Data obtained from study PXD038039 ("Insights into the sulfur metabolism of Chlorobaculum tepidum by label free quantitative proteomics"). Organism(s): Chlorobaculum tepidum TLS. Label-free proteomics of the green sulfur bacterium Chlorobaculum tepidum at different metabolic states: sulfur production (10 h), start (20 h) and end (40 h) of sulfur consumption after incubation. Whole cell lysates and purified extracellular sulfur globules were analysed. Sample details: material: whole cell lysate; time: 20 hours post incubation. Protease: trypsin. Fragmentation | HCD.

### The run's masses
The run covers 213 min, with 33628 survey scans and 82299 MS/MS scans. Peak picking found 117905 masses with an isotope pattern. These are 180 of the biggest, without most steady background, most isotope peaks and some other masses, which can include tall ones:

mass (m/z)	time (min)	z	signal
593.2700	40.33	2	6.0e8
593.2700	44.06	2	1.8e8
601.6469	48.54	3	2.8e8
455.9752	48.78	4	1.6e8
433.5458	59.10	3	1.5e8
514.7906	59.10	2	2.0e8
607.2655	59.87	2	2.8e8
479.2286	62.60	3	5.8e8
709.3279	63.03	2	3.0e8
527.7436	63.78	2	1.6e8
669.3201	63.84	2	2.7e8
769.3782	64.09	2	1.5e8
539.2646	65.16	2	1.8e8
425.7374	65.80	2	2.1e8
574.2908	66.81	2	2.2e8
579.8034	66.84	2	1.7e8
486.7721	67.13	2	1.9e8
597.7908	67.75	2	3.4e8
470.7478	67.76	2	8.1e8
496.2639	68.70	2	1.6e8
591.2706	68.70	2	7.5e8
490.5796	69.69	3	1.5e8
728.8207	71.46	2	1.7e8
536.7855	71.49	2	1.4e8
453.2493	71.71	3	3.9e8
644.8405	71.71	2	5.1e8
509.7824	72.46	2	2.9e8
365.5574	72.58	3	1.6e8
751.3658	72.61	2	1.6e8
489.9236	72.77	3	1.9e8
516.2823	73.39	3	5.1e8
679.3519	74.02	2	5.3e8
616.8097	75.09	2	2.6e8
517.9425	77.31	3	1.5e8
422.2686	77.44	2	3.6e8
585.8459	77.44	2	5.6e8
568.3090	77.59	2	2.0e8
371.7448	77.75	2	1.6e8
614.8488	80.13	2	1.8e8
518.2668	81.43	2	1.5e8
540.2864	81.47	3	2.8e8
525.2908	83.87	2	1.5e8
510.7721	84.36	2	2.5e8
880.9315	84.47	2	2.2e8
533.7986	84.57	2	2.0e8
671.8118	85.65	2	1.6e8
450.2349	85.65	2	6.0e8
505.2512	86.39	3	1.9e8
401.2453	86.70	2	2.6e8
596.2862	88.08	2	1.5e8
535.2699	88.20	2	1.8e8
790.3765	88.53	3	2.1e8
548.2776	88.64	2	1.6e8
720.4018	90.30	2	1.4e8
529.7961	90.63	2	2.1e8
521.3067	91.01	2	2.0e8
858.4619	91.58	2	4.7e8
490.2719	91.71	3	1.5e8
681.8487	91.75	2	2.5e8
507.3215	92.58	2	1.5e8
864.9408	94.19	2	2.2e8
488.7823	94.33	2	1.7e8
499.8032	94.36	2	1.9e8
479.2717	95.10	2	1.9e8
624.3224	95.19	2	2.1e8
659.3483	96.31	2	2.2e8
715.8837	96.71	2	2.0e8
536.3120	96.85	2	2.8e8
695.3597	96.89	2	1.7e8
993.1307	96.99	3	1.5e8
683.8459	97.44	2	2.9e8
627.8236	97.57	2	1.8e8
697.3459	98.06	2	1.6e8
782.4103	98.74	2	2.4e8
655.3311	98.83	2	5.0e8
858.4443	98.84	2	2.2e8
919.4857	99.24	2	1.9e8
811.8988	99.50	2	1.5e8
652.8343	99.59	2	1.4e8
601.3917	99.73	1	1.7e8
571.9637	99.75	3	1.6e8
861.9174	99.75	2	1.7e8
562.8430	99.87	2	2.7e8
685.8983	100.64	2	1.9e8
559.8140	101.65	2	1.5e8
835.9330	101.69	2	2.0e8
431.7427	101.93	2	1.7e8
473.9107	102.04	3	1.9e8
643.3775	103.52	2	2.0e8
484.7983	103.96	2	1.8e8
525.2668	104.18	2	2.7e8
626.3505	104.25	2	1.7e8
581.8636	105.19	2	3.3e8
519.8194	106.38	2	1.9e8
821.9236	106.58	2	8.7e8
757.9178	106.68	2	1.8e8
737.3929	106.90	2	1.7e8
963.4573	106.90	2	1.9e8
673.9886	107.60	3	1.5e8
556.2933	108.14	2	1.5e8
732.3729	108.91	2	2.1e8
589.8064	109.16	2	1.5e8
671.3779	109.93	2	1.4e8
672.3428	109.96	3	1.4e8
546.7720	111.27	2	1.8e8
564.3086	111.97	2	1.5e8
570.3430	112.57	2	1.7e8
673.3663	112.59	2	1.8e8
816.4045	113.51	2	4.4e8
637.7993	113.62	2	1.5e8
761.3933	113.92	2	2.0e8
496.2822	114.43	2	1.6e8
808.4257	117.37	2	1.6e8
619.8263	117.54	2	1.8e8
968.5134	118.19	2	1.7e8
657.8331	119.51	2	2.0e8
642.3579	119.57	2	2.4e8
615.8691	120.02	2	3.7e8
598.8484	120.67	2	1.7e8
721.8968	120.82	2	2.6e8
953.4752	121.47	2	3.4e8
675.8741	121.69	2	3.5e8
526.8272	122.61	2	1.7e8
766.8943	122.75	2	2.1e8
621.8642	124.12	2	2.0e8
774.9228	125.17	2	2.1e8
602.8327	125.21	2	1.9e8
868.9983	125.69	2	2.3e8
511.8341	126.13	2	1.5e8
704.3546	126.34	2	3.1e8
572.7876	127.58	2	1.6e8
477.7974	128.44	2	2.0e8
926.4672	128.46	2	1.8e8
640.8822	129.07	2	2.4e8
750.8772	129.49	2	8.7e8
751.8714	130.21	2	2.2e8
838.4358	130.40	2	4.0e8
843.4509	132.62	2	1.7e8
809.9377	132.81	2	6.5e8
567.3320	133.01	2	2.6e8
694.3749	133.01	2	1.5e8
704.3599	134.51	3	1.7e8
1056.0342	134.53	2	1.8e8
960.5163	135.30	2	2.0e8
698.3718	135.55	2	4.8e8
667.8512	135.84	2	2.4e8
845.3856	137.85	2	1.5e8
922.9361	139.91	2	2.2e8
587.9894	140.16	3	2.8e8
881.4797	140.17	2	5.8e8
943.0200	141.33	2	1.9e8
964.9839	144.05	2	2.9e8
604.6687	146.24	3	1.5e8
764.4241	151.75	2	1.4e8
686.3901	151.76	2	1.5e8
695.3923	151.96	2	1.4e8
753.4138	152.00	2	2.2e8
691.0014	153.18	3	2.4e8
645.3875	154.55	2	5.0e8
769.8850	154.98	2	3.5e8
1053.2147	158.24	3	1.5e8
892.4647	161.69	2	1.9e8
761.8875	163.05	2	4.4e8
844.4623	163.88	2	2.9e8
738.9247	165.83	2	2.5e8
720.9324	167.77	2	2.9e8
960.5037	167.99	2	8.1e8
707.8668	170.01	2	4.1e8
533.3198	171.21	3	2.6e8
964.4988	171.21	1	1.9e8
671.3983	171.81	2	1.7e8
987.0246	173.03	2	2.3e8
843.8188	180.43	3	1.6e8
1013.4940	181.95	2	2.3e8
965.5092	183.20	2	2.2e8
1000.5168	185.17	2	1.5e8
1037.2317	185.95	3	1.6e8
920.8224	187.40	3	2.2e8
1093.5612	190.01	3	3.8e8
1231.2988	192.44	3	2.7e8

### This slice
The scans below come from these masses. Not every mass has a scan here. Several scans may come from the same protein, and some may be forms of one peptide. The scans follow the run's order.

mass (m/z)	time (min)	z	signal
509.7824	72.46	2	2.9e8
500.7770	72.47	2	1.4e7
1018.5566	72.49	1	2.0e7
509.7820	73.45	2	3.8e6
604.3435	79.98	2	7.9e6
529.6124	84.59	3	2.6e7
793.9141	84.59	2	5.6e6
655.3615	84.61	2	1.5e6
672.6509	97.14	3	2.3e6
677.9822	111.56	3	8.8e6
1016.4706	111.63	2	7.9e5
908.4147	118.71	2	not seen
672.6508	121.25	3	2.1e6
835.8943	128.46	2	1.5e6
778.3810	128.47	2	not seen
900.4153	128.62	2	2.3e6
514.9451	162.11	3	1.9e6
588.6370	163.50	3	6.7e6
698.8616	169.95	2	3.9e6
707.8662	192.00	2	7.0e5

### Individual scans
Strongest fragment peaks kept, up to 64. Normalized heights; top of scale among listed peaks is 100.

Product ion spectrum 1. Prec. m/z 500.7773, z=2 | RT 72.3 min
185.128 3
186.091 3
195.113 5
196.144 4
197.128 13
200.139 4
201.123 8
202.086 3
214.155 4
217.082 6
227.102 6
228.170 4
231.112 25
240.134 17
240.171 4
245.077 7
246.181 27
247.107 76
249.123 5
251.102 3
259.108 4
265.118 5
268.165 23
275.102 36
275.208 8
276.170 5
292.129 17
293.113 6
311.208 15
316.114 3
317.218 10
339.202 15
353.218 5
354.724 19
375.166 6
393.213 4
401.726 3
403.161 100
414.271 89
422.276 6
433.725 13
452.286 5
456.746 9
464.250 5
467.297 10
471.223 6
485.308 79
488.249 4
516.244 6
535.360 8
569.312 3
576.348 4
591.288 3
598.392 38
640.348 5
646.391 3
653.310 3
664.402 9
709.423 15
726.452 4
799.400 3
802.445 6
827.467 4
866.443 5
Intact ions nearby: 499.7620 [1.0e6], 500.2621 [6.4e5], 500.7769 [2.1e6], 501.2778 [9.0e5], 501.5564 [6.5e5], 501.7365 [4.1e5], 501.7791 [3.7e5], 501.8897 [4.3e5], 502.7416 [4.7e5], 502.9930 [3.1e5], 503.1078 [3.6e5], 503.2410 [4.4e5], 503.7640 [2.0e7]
Proposed sequence: [Glu->pyro-Glu]-EYQIAPAVK (75%)
Peak identities:
185.13 IA internal
228.17 y2-H2O
240.13 APA internal
246.18 y2
247.11 a2
268.17 PAV internal
275.10 b2
292.13 YQ internal
317.22 y3
339.20 APAV internal
353.22 IAPA internal
375.17 a3
403.16 b3
414.27 y4
485.31 y5
488.25 a4
516.24 b4
598.39 y6
709.42 y7-NH3
726.45 y7

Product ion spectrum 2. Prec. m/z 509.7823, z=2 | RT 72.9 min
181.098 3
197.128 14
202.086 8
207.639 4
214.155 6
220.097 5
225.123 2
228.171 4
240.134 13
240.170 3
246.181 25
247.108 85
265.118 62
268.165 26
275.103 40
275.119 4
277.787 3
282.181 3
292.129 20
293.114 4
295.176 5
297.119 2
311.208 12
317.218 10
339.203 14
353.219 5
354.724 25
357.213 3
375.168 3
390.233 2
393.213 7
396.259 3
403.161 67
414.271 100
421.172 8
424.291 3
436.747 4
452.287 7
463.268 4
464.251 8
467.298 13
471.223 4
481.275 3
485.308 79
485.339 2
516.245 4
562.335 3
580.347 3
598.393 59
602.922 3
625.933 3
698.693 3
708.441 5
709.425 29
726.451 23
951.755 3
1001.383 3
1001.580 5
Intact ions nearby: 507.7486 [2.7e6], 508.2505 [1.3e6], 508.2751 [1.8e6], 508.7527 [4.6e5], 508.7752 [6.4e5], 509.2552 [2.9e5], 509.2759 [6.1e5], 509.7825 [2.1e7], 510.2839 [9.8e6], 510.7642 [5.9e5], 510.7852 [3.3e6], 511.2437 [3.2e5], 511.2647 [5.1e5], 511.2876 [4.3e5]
Proposed sequence: EYQIAPAVK (99%)
Peak identities:
207.64 y4++
228.17 y2-H2O
240.13 APA internal
246.18 y2
265.12 a2
268.17 PAV internal
275.10 b2-H2O
282.18 IAP internal
292.13 YQ internal
293.11 b2
317.22 y3
339.20 APAV internal
353.22 IAPA internal
396.26 y4-H2O
403.16 b3-H2O
414.27 y4
421.17 b3
436.75 y8-NH3++
485.31 y5
516.25 b4-H2O
598.39 y6
709.43 y7-NH3
726.45 y7

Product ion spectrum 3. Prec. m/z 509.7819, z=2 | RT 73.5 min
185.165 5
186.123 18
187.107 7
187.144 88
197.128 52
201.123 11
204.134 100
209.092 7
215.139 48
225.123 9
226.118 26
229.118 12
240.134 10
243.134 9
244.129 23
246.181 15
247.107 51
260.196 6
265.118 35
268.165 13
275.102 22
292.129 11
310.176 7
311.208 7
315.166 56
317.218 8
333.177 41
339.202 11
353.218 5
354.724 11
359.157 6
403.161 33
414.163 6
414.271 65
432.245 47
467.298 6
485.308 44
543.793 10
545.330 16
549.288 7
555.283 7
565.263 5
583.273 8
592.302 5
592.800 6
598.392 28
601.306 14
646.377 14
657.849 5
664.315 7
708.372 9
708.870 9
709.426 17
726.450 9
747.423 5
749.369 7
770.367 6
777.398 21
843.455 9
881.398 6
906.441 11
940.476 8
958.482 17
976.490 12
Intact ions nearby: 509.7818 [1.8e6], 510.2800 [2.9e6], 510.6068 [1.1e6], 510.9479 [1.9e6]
The same precursor as scan 2. The peaks in common include scan 2's y2, y3, y4, y5, y6 and y7.
Proposed sequence: EYQIAPAVK (99%)
Peak identities:
240.13 APA internal
246.18 y2
265.12 a2
268.17 PAV internal
275.10 b2-H2O
317.22 y3
339.20 APAV internal
353.22 IAPA internal
403.16 b3-H2O
414.27 y4
485.31 y5
598.39 y6
709.43 y7-NH3
726.45 y7

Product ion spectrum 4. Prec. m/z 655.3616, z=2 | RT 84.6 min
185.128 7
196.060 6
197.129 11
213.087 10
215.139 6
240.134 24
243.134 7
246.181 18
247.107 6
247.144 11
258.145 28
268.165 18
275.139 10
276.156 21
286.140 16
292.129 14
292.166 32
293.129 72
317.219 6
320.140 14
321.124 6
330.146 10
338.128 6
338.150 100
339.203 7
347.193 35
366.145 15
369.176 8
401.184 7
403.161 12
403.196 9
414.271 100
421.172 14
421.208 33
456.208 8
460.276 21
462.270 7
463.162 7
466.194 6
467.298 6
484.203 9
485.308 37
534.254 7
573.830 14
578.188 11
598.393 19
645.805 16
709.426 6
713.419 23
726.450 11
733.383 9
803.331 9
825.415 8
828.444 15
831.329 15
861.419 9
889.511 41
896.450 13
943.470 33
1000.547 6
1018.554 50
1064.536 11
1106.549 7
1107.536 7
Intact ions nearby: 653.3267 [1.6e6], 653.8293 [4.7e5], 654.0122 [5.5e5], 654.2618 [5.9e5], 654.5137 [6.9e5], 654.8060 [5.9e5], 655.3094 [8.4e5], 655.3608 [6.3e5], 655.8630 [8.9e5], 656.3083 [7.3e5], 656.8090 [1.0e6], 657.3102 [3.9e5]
Compared with scan 2, the neutral mass is about 291.16 Da heavier. Recurring here: scan 2's y2, y3, y4, y5, y6 and y7.
Proposed sequence: YKEYQIAPAVK (99%)
Peak identities:
240.13 APA internal
246.18 y2
268.17 PAV internal
275.14 b2-NH3
292.17 b2
317.22 y3
339.20 APAV internal
403.16 EYQ-H2O internal
403.20 b3-H2O
414.27 y4
421.17 EYQ internal
421.21 b3
485.31 y5
534.25 EYQI internal
573.83 y10++
598.39 y6
709.43 y7-NH3
726.45 y7
825.42 b6
889.51 y8
896.45 b7
1000.55 y9-H2O
1018.55 y9
1064.54 b9

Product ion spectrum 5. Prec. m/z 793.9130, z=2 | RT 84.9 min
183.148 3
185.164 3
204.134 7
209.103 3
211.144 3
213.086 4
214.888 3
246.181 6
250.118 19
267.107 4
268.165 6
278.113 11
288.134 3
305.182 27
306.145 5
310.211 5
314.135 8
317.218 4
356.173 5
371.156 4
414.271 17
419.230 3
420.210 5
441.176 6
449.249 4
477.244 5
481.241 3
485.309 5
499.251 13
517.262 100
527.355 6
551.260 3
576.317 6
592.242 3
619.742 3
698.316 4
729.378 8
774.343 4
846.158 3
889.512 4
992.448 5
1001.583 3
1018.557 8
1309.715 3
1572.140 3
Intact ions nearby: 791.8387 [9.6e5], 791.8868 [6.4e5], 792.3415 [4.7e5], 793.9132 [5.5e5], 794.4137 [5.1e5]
Against scan 4, this peptide measures about 277.10 Da heavier. The two peak together, so the shorter may have broken off the longer in the ion source. Shared peaks include scan 4's y2, y3, y4, y5, y8 and y9. Shifted by that mass: scan 4's b3 to 698.32 (b5 here).
Proposed sequence: NYYKEYQIAPAVK (99%)
Peak identities:
246.18 y2
250.12 a2
268.17 PAV internal
278.11 b2
317.22 y3
414.27 y4
441.18 b3
485.31 y5
551.26 b4-H2O
698.32 b5
889.51 y8
1018.56 y9
1309.72 y11

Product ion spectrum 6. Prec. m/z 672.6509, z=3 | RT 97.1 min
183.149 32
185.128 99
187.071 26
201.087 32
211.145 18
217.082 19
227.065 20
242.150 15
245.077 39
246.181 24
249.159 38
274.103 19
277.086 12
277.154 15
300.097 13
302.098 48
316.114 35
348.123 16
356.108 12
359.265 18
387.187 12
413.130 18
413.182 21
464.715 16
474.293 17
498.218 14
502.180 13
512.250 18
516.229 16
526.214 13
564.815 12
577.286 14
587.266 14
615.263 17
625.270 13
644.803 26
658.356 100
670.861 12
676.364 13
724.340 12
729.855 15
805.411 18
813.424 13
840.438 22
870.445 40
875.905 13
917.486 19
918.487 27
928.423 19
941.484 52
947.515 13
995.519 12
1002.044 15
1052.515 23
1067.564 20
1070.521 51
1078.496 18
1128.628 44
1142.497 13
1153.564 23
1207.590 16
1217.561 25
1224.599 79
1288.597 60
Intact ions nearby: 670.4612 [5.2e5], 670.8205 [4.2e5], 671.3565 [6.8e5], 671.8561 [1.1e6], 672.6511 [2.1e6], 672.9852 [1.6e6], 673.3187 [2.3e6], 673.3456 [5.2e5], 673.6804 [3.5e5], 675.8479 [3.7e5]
Proposed sequence: IAEDEGIAM[Oxidation]EAGHW[Oxidation]DLVK (90%)
Peak identities:
185.13 b2
242.15 GIA internal
246.18 y2
302.10 DEG internal
316.11 AED internal
348.12 AM[Oxidation]E internal
359.27 y3
474.29 y4
587.27 a6
615.26 b6
644.80 y11++
658.36 y5-H2O
676.36 y5
729.86 y13++
813.42 y6
870.45 y7
941.48 y8
1052.52 y9-H2O
1070.52 y9
1153.56 y10-CH4SO
1217.56 y10
1224.60 y11-CH4SO
1288.60 y11

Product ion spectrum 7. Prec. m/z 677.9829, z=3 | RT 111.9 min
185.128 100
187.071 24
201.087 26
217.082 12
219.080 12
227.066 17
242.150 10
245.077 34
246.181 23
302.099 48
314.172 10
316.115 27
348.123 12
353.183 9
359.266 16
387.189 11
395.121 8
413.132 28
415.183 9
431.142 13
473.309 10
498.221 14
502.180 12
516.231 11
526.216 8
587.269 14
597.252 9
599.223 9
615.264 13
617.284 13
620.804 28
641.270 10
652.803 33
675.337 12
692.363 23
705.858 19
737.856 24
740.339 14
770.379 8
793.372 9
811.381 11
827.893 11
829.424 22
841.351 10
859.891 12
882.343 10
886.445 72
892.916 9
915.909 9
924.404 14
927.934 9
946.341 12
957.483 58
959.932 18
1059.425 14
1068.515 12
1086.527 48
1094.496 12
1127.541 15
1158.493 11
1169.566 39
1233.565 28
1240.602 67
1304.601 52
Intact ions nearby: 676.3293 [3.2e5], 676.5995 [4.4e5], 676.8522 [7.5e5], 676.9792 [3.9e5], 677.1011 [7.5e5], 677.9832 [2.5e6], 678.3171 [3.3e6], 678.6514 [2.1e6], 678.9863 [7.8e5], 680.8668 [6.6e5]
Relative to scan 6, the neutral mass is about 16.00 Da heavier. Recurring here: that scan's b2, b6, y2 and y3. Moved by the same mass: that scan's y5 to 692.36, y6 to 829.42, y7 to 886.45, y8 to 957.48, y9 to 1086.53.
Proposed sequence: IAEDEGIAM[Oxidation]EAGHW[Dioxidation]DLVK (90%)
Peak identities:
185.13 b2
187.07 EG internal
201.09 AE internal
217.08 ED-CO internal
219.08 AM[Oxidation] internal
227.07 ED-H2O internal
242.15 GIA internal
245.08 ED internal
246.18 y2
302.10 DEG internal
314.17 b3
316.12 AED internal
348.12 AM[Oxidation]E internal
359.27 y3
415.18 DEGI internal
431.14 EDEG internal
587.27 a6
597.25 b6-H2O
615.26 b6
617.28 y10++
620.80 y11-CH4SO++
652.80 y11++
675.34 y5-NH3
692.36 y5
705.86 y13-CH4SO++
737.86 y13++
793.37 y14-H2O++
827.89 y15-CH4SO++
829.42 y6
859.89 y15++
886.45 y7
924.40 y16++
927.93 y17-CH4SO++
957.48 y8
959.93 y17++
1068.52 y9-H2O
1086.53 y9
1169.57 y10-CH4SO
1233.57 y10
1240.60 y11-CH4SO
1304.60 y11

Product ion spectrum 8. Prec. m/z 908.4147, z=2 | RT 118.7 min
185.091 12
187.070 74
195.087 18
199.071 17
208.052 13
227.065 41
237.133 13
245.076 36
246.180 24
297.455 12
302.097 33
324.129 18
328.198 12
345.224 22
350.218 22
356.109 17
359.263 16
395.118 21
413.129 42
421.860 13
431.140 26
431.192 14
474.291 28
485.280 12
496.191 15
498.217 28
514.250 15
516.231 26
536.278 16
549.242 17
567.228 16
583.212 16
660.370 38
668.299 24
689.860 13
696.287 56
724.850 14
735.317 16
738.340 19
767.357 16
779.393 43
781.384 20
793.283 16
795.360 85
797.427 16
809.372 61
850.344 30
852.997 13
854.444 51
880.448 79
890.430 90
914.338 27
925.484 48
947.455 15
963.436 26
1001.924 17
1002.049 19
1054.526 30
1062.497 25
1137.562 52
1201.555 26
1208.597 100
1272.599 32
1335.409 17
Compared with scan 6, this peptide measures about 200.12 Da lighter. Shared peaks include scan 6's y2, y3 and y4.
Proposed sequence: EDEGIAM[Oxidation]EAGHWDLVK (99%)
Peak identities:
227.07 b2-H2O
245.08 b2
246.18 y2
302.10 DEG internal
356.11 b3-H2O
359.26 y3
413.13 b4-H2O
431.14 b4
474.29 y4
496.19 GHWD internal
660.37 y5
797.43 y6
854.44 y7
925.48 y8
1054.53 y9
1137.56 y10-CH4SO
1201.56 y10
1208.60 y11-CH4SO
1272.60 y11

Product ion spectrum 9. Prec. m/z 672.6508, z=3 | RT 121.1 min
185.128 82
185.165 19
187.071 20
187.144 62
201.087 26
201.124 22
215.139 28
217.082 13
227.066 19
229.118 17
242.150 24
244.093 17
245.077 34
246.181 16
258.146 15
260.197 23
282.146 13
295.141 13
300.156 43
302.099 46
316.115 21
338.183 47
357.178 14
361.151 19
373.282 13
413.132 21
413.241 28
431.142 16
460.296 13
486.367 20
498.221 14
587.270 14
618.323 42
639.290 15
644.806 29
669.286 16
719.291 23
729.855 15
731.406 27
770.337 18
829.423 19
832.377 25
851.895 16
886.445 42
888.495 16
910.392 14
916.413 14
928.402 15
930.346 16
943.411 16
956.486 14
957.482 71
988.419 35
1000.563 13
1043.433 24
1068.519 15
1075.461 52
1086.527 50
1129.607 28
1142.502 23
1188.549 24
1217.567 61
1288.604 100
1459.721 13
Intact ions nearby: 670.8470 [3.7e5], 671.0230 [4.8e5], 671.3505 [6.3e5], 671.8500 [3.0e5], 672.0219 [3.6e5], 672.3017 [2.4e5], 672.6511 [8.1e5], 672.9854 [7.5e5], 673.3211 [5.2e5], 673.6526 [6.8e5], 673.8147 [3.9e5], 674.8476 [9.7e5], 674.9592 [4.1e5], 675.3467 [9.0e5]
Compared with scan 7, this peptide measures about 16.00 Da lighter. The peaks in common include scan 7's b2, y2, y6, y7, y8 and y9. Shifted by that mass, divided by the ion's charge: that scan's y10 to 1217.57, y11 to 1288.60, y11++ to 644.81, y13++ to 729.86, y15++ to 851.90.
Proposed sequence: IAEDEGIAMEAGHW[Dioxidation]DLVK (85%)
Peak identities:
185.13 b2
242.15 GIA internal
246.18 y2
282.15 EGI-H2O internal
300.16 EGI internal
302.10 DEG internal
316.12 AED internal
431.14 EDEG internal
644.81 y11++
729.86 y13++
829.42 y6
851.90 y15++
886.45 y7
916.41 y16++
957.48 y8
1068.52 y9-H2O
1086.53 y9
1217.57 y10
1288.60 y11

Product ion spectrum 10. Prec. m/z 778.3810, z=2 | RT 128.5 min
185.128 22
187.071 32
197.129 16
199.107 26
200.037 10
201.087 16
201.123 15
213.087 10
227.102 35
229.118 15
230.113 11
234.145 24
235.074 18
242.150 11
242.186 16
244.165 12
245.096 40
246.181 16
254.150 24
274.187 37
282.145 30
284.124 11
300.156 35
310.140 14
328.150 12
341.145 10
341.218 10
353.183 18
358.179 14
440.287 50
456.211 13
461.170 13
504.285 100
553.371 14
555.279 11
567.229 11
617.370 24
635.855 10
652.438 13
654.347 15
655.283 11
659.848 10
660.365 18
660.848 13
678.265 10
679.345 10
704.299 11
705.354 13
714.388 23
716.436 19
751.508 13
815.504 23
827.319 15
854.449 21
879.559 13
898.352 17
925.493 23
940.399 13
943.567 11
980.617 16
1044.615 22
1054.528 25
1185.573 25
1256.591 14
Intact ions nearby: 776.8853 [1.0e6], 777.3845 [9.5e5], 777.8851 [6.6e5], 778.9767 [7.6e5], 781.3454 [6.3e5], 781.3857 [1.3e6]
Compared with scan 8, the neutral mass is about 260.07 Da lighter. Recurring here: scan 8's y2, y5, y7, y8 and y9.
Proposed sequence: EGIAMEAGHWDLVK (99%)
Peak identities:
187.07 b2
242.15 GIA internal
246.18 y2
282.15 b3-H2O
300.16 b3
353.18 b4-H2O
660.37 y5
705.35 y13-NH3++
854.45 y7
925.49 y8
1054.53 y9
1185.57 y10
1256.59 y11

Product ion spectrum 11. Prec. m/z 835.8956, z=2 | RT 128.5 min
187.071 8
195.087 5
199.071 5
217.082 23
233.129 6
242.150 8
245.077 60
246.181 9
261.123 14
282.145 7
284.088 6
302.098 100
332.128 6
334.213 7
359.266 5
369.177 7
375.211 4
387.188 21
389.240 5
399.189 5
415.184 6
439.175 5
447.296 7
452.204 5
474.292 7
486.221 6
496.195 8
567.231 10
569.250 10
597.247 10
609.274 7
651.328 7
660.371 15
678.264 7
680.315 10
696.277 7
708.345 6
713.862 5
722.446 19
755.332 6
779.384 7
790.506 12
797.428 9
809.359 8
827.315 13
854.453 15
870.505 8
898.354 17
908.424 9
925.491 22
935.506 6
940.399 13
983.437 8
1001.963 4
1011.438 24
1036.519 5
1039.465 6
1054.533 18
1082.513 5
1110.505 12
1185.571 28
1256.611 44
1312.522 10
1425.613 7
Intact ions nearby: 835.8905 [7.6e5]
Compared with scan 10, the neutral mass is about 115.03 Da heavier. Recurring here: that scan's y2, y5, y7, y8, y9, y10 and y11. Moved by the same mass: that scan's b2 to 302.10 (b3 here), b3 to 415.18 (b4 here).
Proposed sequence: DEGIAMEAGHWDLVK (99%)
Peak identities:
187.07 EG internal
195.09 GH internal
217.08 a2
242.15 GIA internal
245.08 b2
246.18 y2
284.09 b3-H2O
302.10 b3
332.13 AME internal
359.27 y3
387.19 a4
415.18 b4
439.18 HWD internal
452.20 AGHW internal
474.29 y4
486.22 b5
496.20 GHWD internal
660.37 y5
713.86 y13++
797.43 y6
854.45 y7
925.49 y8
1036.52 y9-H2O
1054.53 y9
1185.57 y10
1256.61 y11
1312.52 b12
1425.61 b13

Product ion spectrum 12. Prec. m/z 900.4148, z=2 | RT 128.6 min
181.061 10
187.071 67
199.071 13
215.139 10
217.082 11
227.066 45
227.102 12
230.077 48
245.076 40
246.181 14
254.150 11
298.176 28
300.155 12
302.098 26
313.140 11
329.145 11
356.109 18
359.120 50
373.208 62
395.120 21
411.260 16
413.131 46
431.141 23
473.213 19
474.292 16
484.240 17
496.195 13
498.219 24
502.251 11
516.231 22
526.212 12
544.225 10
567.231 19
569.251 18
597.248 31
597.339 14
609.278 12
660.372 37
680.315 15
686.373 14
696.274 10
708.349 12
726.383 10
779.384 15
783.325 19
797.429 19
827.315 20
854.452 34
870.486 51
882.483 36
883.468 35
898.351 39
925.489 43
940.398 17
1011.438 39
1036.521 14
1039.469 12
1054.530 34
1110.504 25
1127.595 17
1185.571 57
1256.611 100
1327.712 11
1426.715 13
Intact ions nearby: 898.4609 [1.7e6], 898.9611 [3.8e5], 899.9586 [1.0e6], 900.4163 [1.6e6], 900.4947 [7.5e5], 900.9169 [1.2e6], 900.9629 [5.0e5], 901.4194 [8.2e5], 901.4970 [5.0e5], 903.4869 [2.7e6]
Relative to scan 8, this peptide measures about 16.00 Da lighter. Recurring here: scan 8's b4, y2, y4, y5, y6, y7, y8 and y9. Shifted by that mass: that scan's y10 to 1185.57, y11 to 1256.61.
Proposed sequence: EDEGIAMEAGHWDLVK (99%)
Peak identities:
217.08 a2
227.07 b2-H2O
245.08 b2
246.18 y2
300.16 EGI internal
302.10 DEG internal
356.11 b3-H2O
413.13 b4-H2O
431.14 b4
474.29 y4
496.20 GHWD internal
516.23 a5
526.21 b5-H2O
544.23 b5
597.25 b6-H2O
660.37 y5
797.43 y6
854.45 y7
925.49 y8
1036.52 y9-H2O
1054.53 y9
1185.57 y10
1256.61 y11
1426.72 y13

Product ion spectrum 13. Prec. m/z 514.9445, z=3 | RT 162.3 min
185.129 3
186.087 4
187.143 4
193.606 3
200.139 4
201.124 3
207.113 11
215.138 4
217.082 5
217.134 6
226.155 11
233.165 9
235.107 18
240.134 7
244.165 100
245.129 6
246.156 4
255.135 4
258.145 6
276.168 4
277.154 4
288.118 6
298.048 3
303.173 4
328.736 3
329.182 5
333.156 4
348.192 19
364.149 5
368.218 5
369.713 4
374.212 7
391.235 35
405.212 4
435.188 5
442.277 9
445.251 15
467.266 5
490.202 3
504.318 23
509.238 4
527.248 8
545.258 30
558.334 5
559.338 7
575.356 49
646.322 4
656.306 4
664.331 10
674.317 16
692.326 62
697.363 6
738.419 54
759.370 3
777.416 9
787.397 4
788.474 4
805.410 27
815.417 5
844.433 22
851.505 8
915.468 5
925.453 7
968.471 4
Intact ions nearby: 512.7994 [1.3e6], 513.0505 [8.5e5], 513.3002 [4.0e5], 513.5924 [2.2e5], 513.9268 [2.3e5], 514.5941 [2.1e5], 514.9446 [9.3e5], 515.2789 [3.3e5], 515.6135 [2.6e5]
Proposed sequence: KEASEFLYALFPK (99%)
Peak identities:
185.13 AL internal
207.11 YA-CO internal
217.08 SE internal
217.13 FP-CO internal
226.16 y2-H2O
235.11 YA internal
240.13 b2-H2O
244.17 y2
245.13 FP internal
258.15 b2
277.15 LY internal
288.12 EAS internal
329.18 b3
348.19 LYA internal
364.15 SEF internal
369.71 y6++
391.24 y3
435.19 ASEF internal
504.32 y4
527.25 b5-H2O
545.26 b5
558.33 y5-NH3
575.36 y5
664.33 a6
674.32 b6-H2O
692.33 b6
738.42 y6
777.42 a7
787.40 b7-H2O
805.41 b7
851.51 y7
968.47 b8

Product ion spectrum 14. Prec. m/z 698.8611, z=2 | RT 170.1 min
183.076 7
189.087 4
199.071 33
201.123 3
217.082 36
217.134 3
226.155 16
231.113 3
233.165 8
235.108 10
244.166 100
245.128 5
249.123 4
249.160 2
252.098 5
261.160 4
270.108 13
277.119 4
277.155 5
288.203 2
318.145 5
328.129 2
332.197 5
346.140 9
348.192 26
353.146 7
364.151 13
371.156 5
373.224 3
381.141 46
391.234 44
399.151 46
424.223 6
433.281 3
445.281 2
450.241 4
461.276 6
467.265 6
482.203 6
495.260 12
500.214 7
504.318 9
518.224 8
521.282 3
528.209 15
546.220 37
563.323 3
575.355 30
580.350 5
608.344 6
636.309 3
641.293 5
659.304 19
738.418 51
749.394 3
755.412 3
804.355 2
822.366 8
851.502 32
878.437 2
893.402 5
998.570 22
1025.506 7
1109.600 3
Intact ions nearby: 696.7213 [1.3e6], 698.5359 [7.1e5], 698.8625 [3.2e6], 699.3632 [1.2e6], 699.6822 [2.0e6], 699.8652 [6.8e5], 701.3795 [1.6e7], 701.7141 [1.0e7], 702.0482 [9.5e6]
Proposed sequence: E[Dehydrated]ASEFLYALFPK (45%); else EAS[Dehydrated]EFLYALFPK (40%)
Peak identities (first sequence):
183.08 b2
189.09 SE-CO internal
199.07 SE-H2O internal
217.08 SE internal
217.13 FP-CO internal
226.16 y2-H2O
233.17 FL-CO internal
235.11 YA internal
244.17 y2
245.13 FP internal
249.12 EF-CO internal
249.16 LY-CO internal
252.10 b3-H2O
261.16 FL internal
270.11 b3
277.12 EF internal
277.16 LY internal
332.20 ALF internal
346.14 SEF-H2O internal
348.19 LYA internal
364.15 SEF internal
371.16 a4
373.22 y3-H2O
381.14 b4-H2O
391.23 y3
399.15 b4
424.22 FLY internal
461.28 LYAL internal
495.26 FLYA internal
504.32 y4
518.22 a5
528.21 b5-H2O
546.22 b5
575.36 y5
641.29 b6-H2O
659.30 b6
738.42 y6
804.36 b7-H2O
822.37 b7
851.50 y7
893.40 b8
998.57 y8
1109.60 y9-H2O

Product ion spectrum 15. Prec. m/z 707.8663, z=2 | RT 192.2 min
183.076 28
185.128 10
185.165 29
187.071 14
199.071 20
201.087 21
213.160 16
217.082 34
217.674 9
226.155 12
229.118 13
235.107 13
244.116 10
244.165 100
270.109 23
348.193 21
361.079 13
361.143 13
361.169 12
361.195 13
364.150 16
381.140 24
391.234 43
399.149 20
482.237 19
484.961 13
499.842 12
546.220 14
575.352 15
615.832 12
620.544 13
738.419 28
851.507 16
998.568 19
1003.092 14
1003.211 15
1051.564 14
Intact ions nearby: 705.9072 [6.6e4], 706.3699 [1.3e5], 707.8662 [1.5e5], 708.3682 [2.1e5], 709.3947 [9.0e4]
Relative to scan 13, this peptide measures about 128.09 Da lighter. The peaks in common include that scan's y2, y3, y5, y6 and y7. Moved by the same mass: scan 13's b3 to 201.09 (b2 here).
Proposed sequence: EASEFLYALFPK (99%)
Peak identities:
183.08 b2-H2O
185.13 AL internal
199.07 SE-H2O internal
201.09 b2
217.08 SE internal
226.16 y2-H2O
235.11 YA internal
244.17 y2
270.11 b3-H2O
348.19 LYA internal
361.20 y6-NH3++
364.15 SEF internal
391.23 y3
399.15 b4-H2O
546.22 b5-H2O
575.35 y5
738.42 y6
851.51 y7
998.57 y8

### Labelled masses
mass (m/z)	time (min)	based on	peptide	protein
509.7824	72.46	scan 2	EYQIAPAVK	dsrC-1
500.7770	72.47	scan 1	[Glu->pyro-Glu]-EYQIAPAVK (uncertain)	dsrC-1, if the peptide is right
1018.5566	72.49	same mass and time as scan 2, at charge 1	EYQIAPAVK	dsrC-1
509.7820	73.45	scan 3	EYQIAPAVK	dsrC-1
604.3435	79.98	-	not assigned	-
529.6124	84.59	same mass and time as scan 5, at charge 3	NYYKEYQIAPAVK	dsrC-1
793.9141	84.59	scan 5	NYYKEYQIAPAVK	dsrC-1
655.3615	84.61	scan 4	YKEYQIAPAVK	dsrC-1
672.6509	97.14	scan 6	IAEDEGIAM[Oxidation]EAGHW[Oxidation]DLVK	dsrC-1
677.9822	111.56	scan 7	IAEDEGIAM[Oxidation]EAGHW[Dioxidation]DLVK	dsrC-1
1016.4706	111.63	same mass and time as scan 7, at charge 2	IAEDEGIAM[Oxidation]EAGHW[Dioxidation]DLVK	dsrC-1
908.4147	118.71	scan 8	EDEGIAM[Oxidation]EAGHWDLVK	dsrC-1
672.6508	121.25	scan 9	IAEDEGIAMEAGHW[Dioxidation]DLVK	dsrC-1
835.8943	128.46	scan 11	DEGIAMEAGHWDLVK	dsrC-1
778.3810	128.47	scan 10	EGIAMEAGHWDLVK	dsrC-1
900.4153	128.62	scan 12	EDEGIAMEAGHWDLVK	dsrC-1
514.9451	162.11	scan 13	KEASEFLYALFPK	dsrC-1
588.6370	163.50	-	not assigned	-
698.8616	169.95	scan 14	E[Dehydrated]ASEFLYALFPK (site uncertain)	dsrC-1
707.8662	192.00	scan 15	EASEFLYALFPK	dsrC-1

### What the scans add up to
- Scans 2, 3, 4, 5, 6, 7, 8, 9, 10, 11, 12, 13, 14 and 15: 9 peptides of Sulfite reductase, dissimilatory-type, gamma subunit (dsrC-1, Q8K5F4). These scans cover residues 32-49, 53-65 and 80-92 of its 111 residues. Scan 1 may belong here too.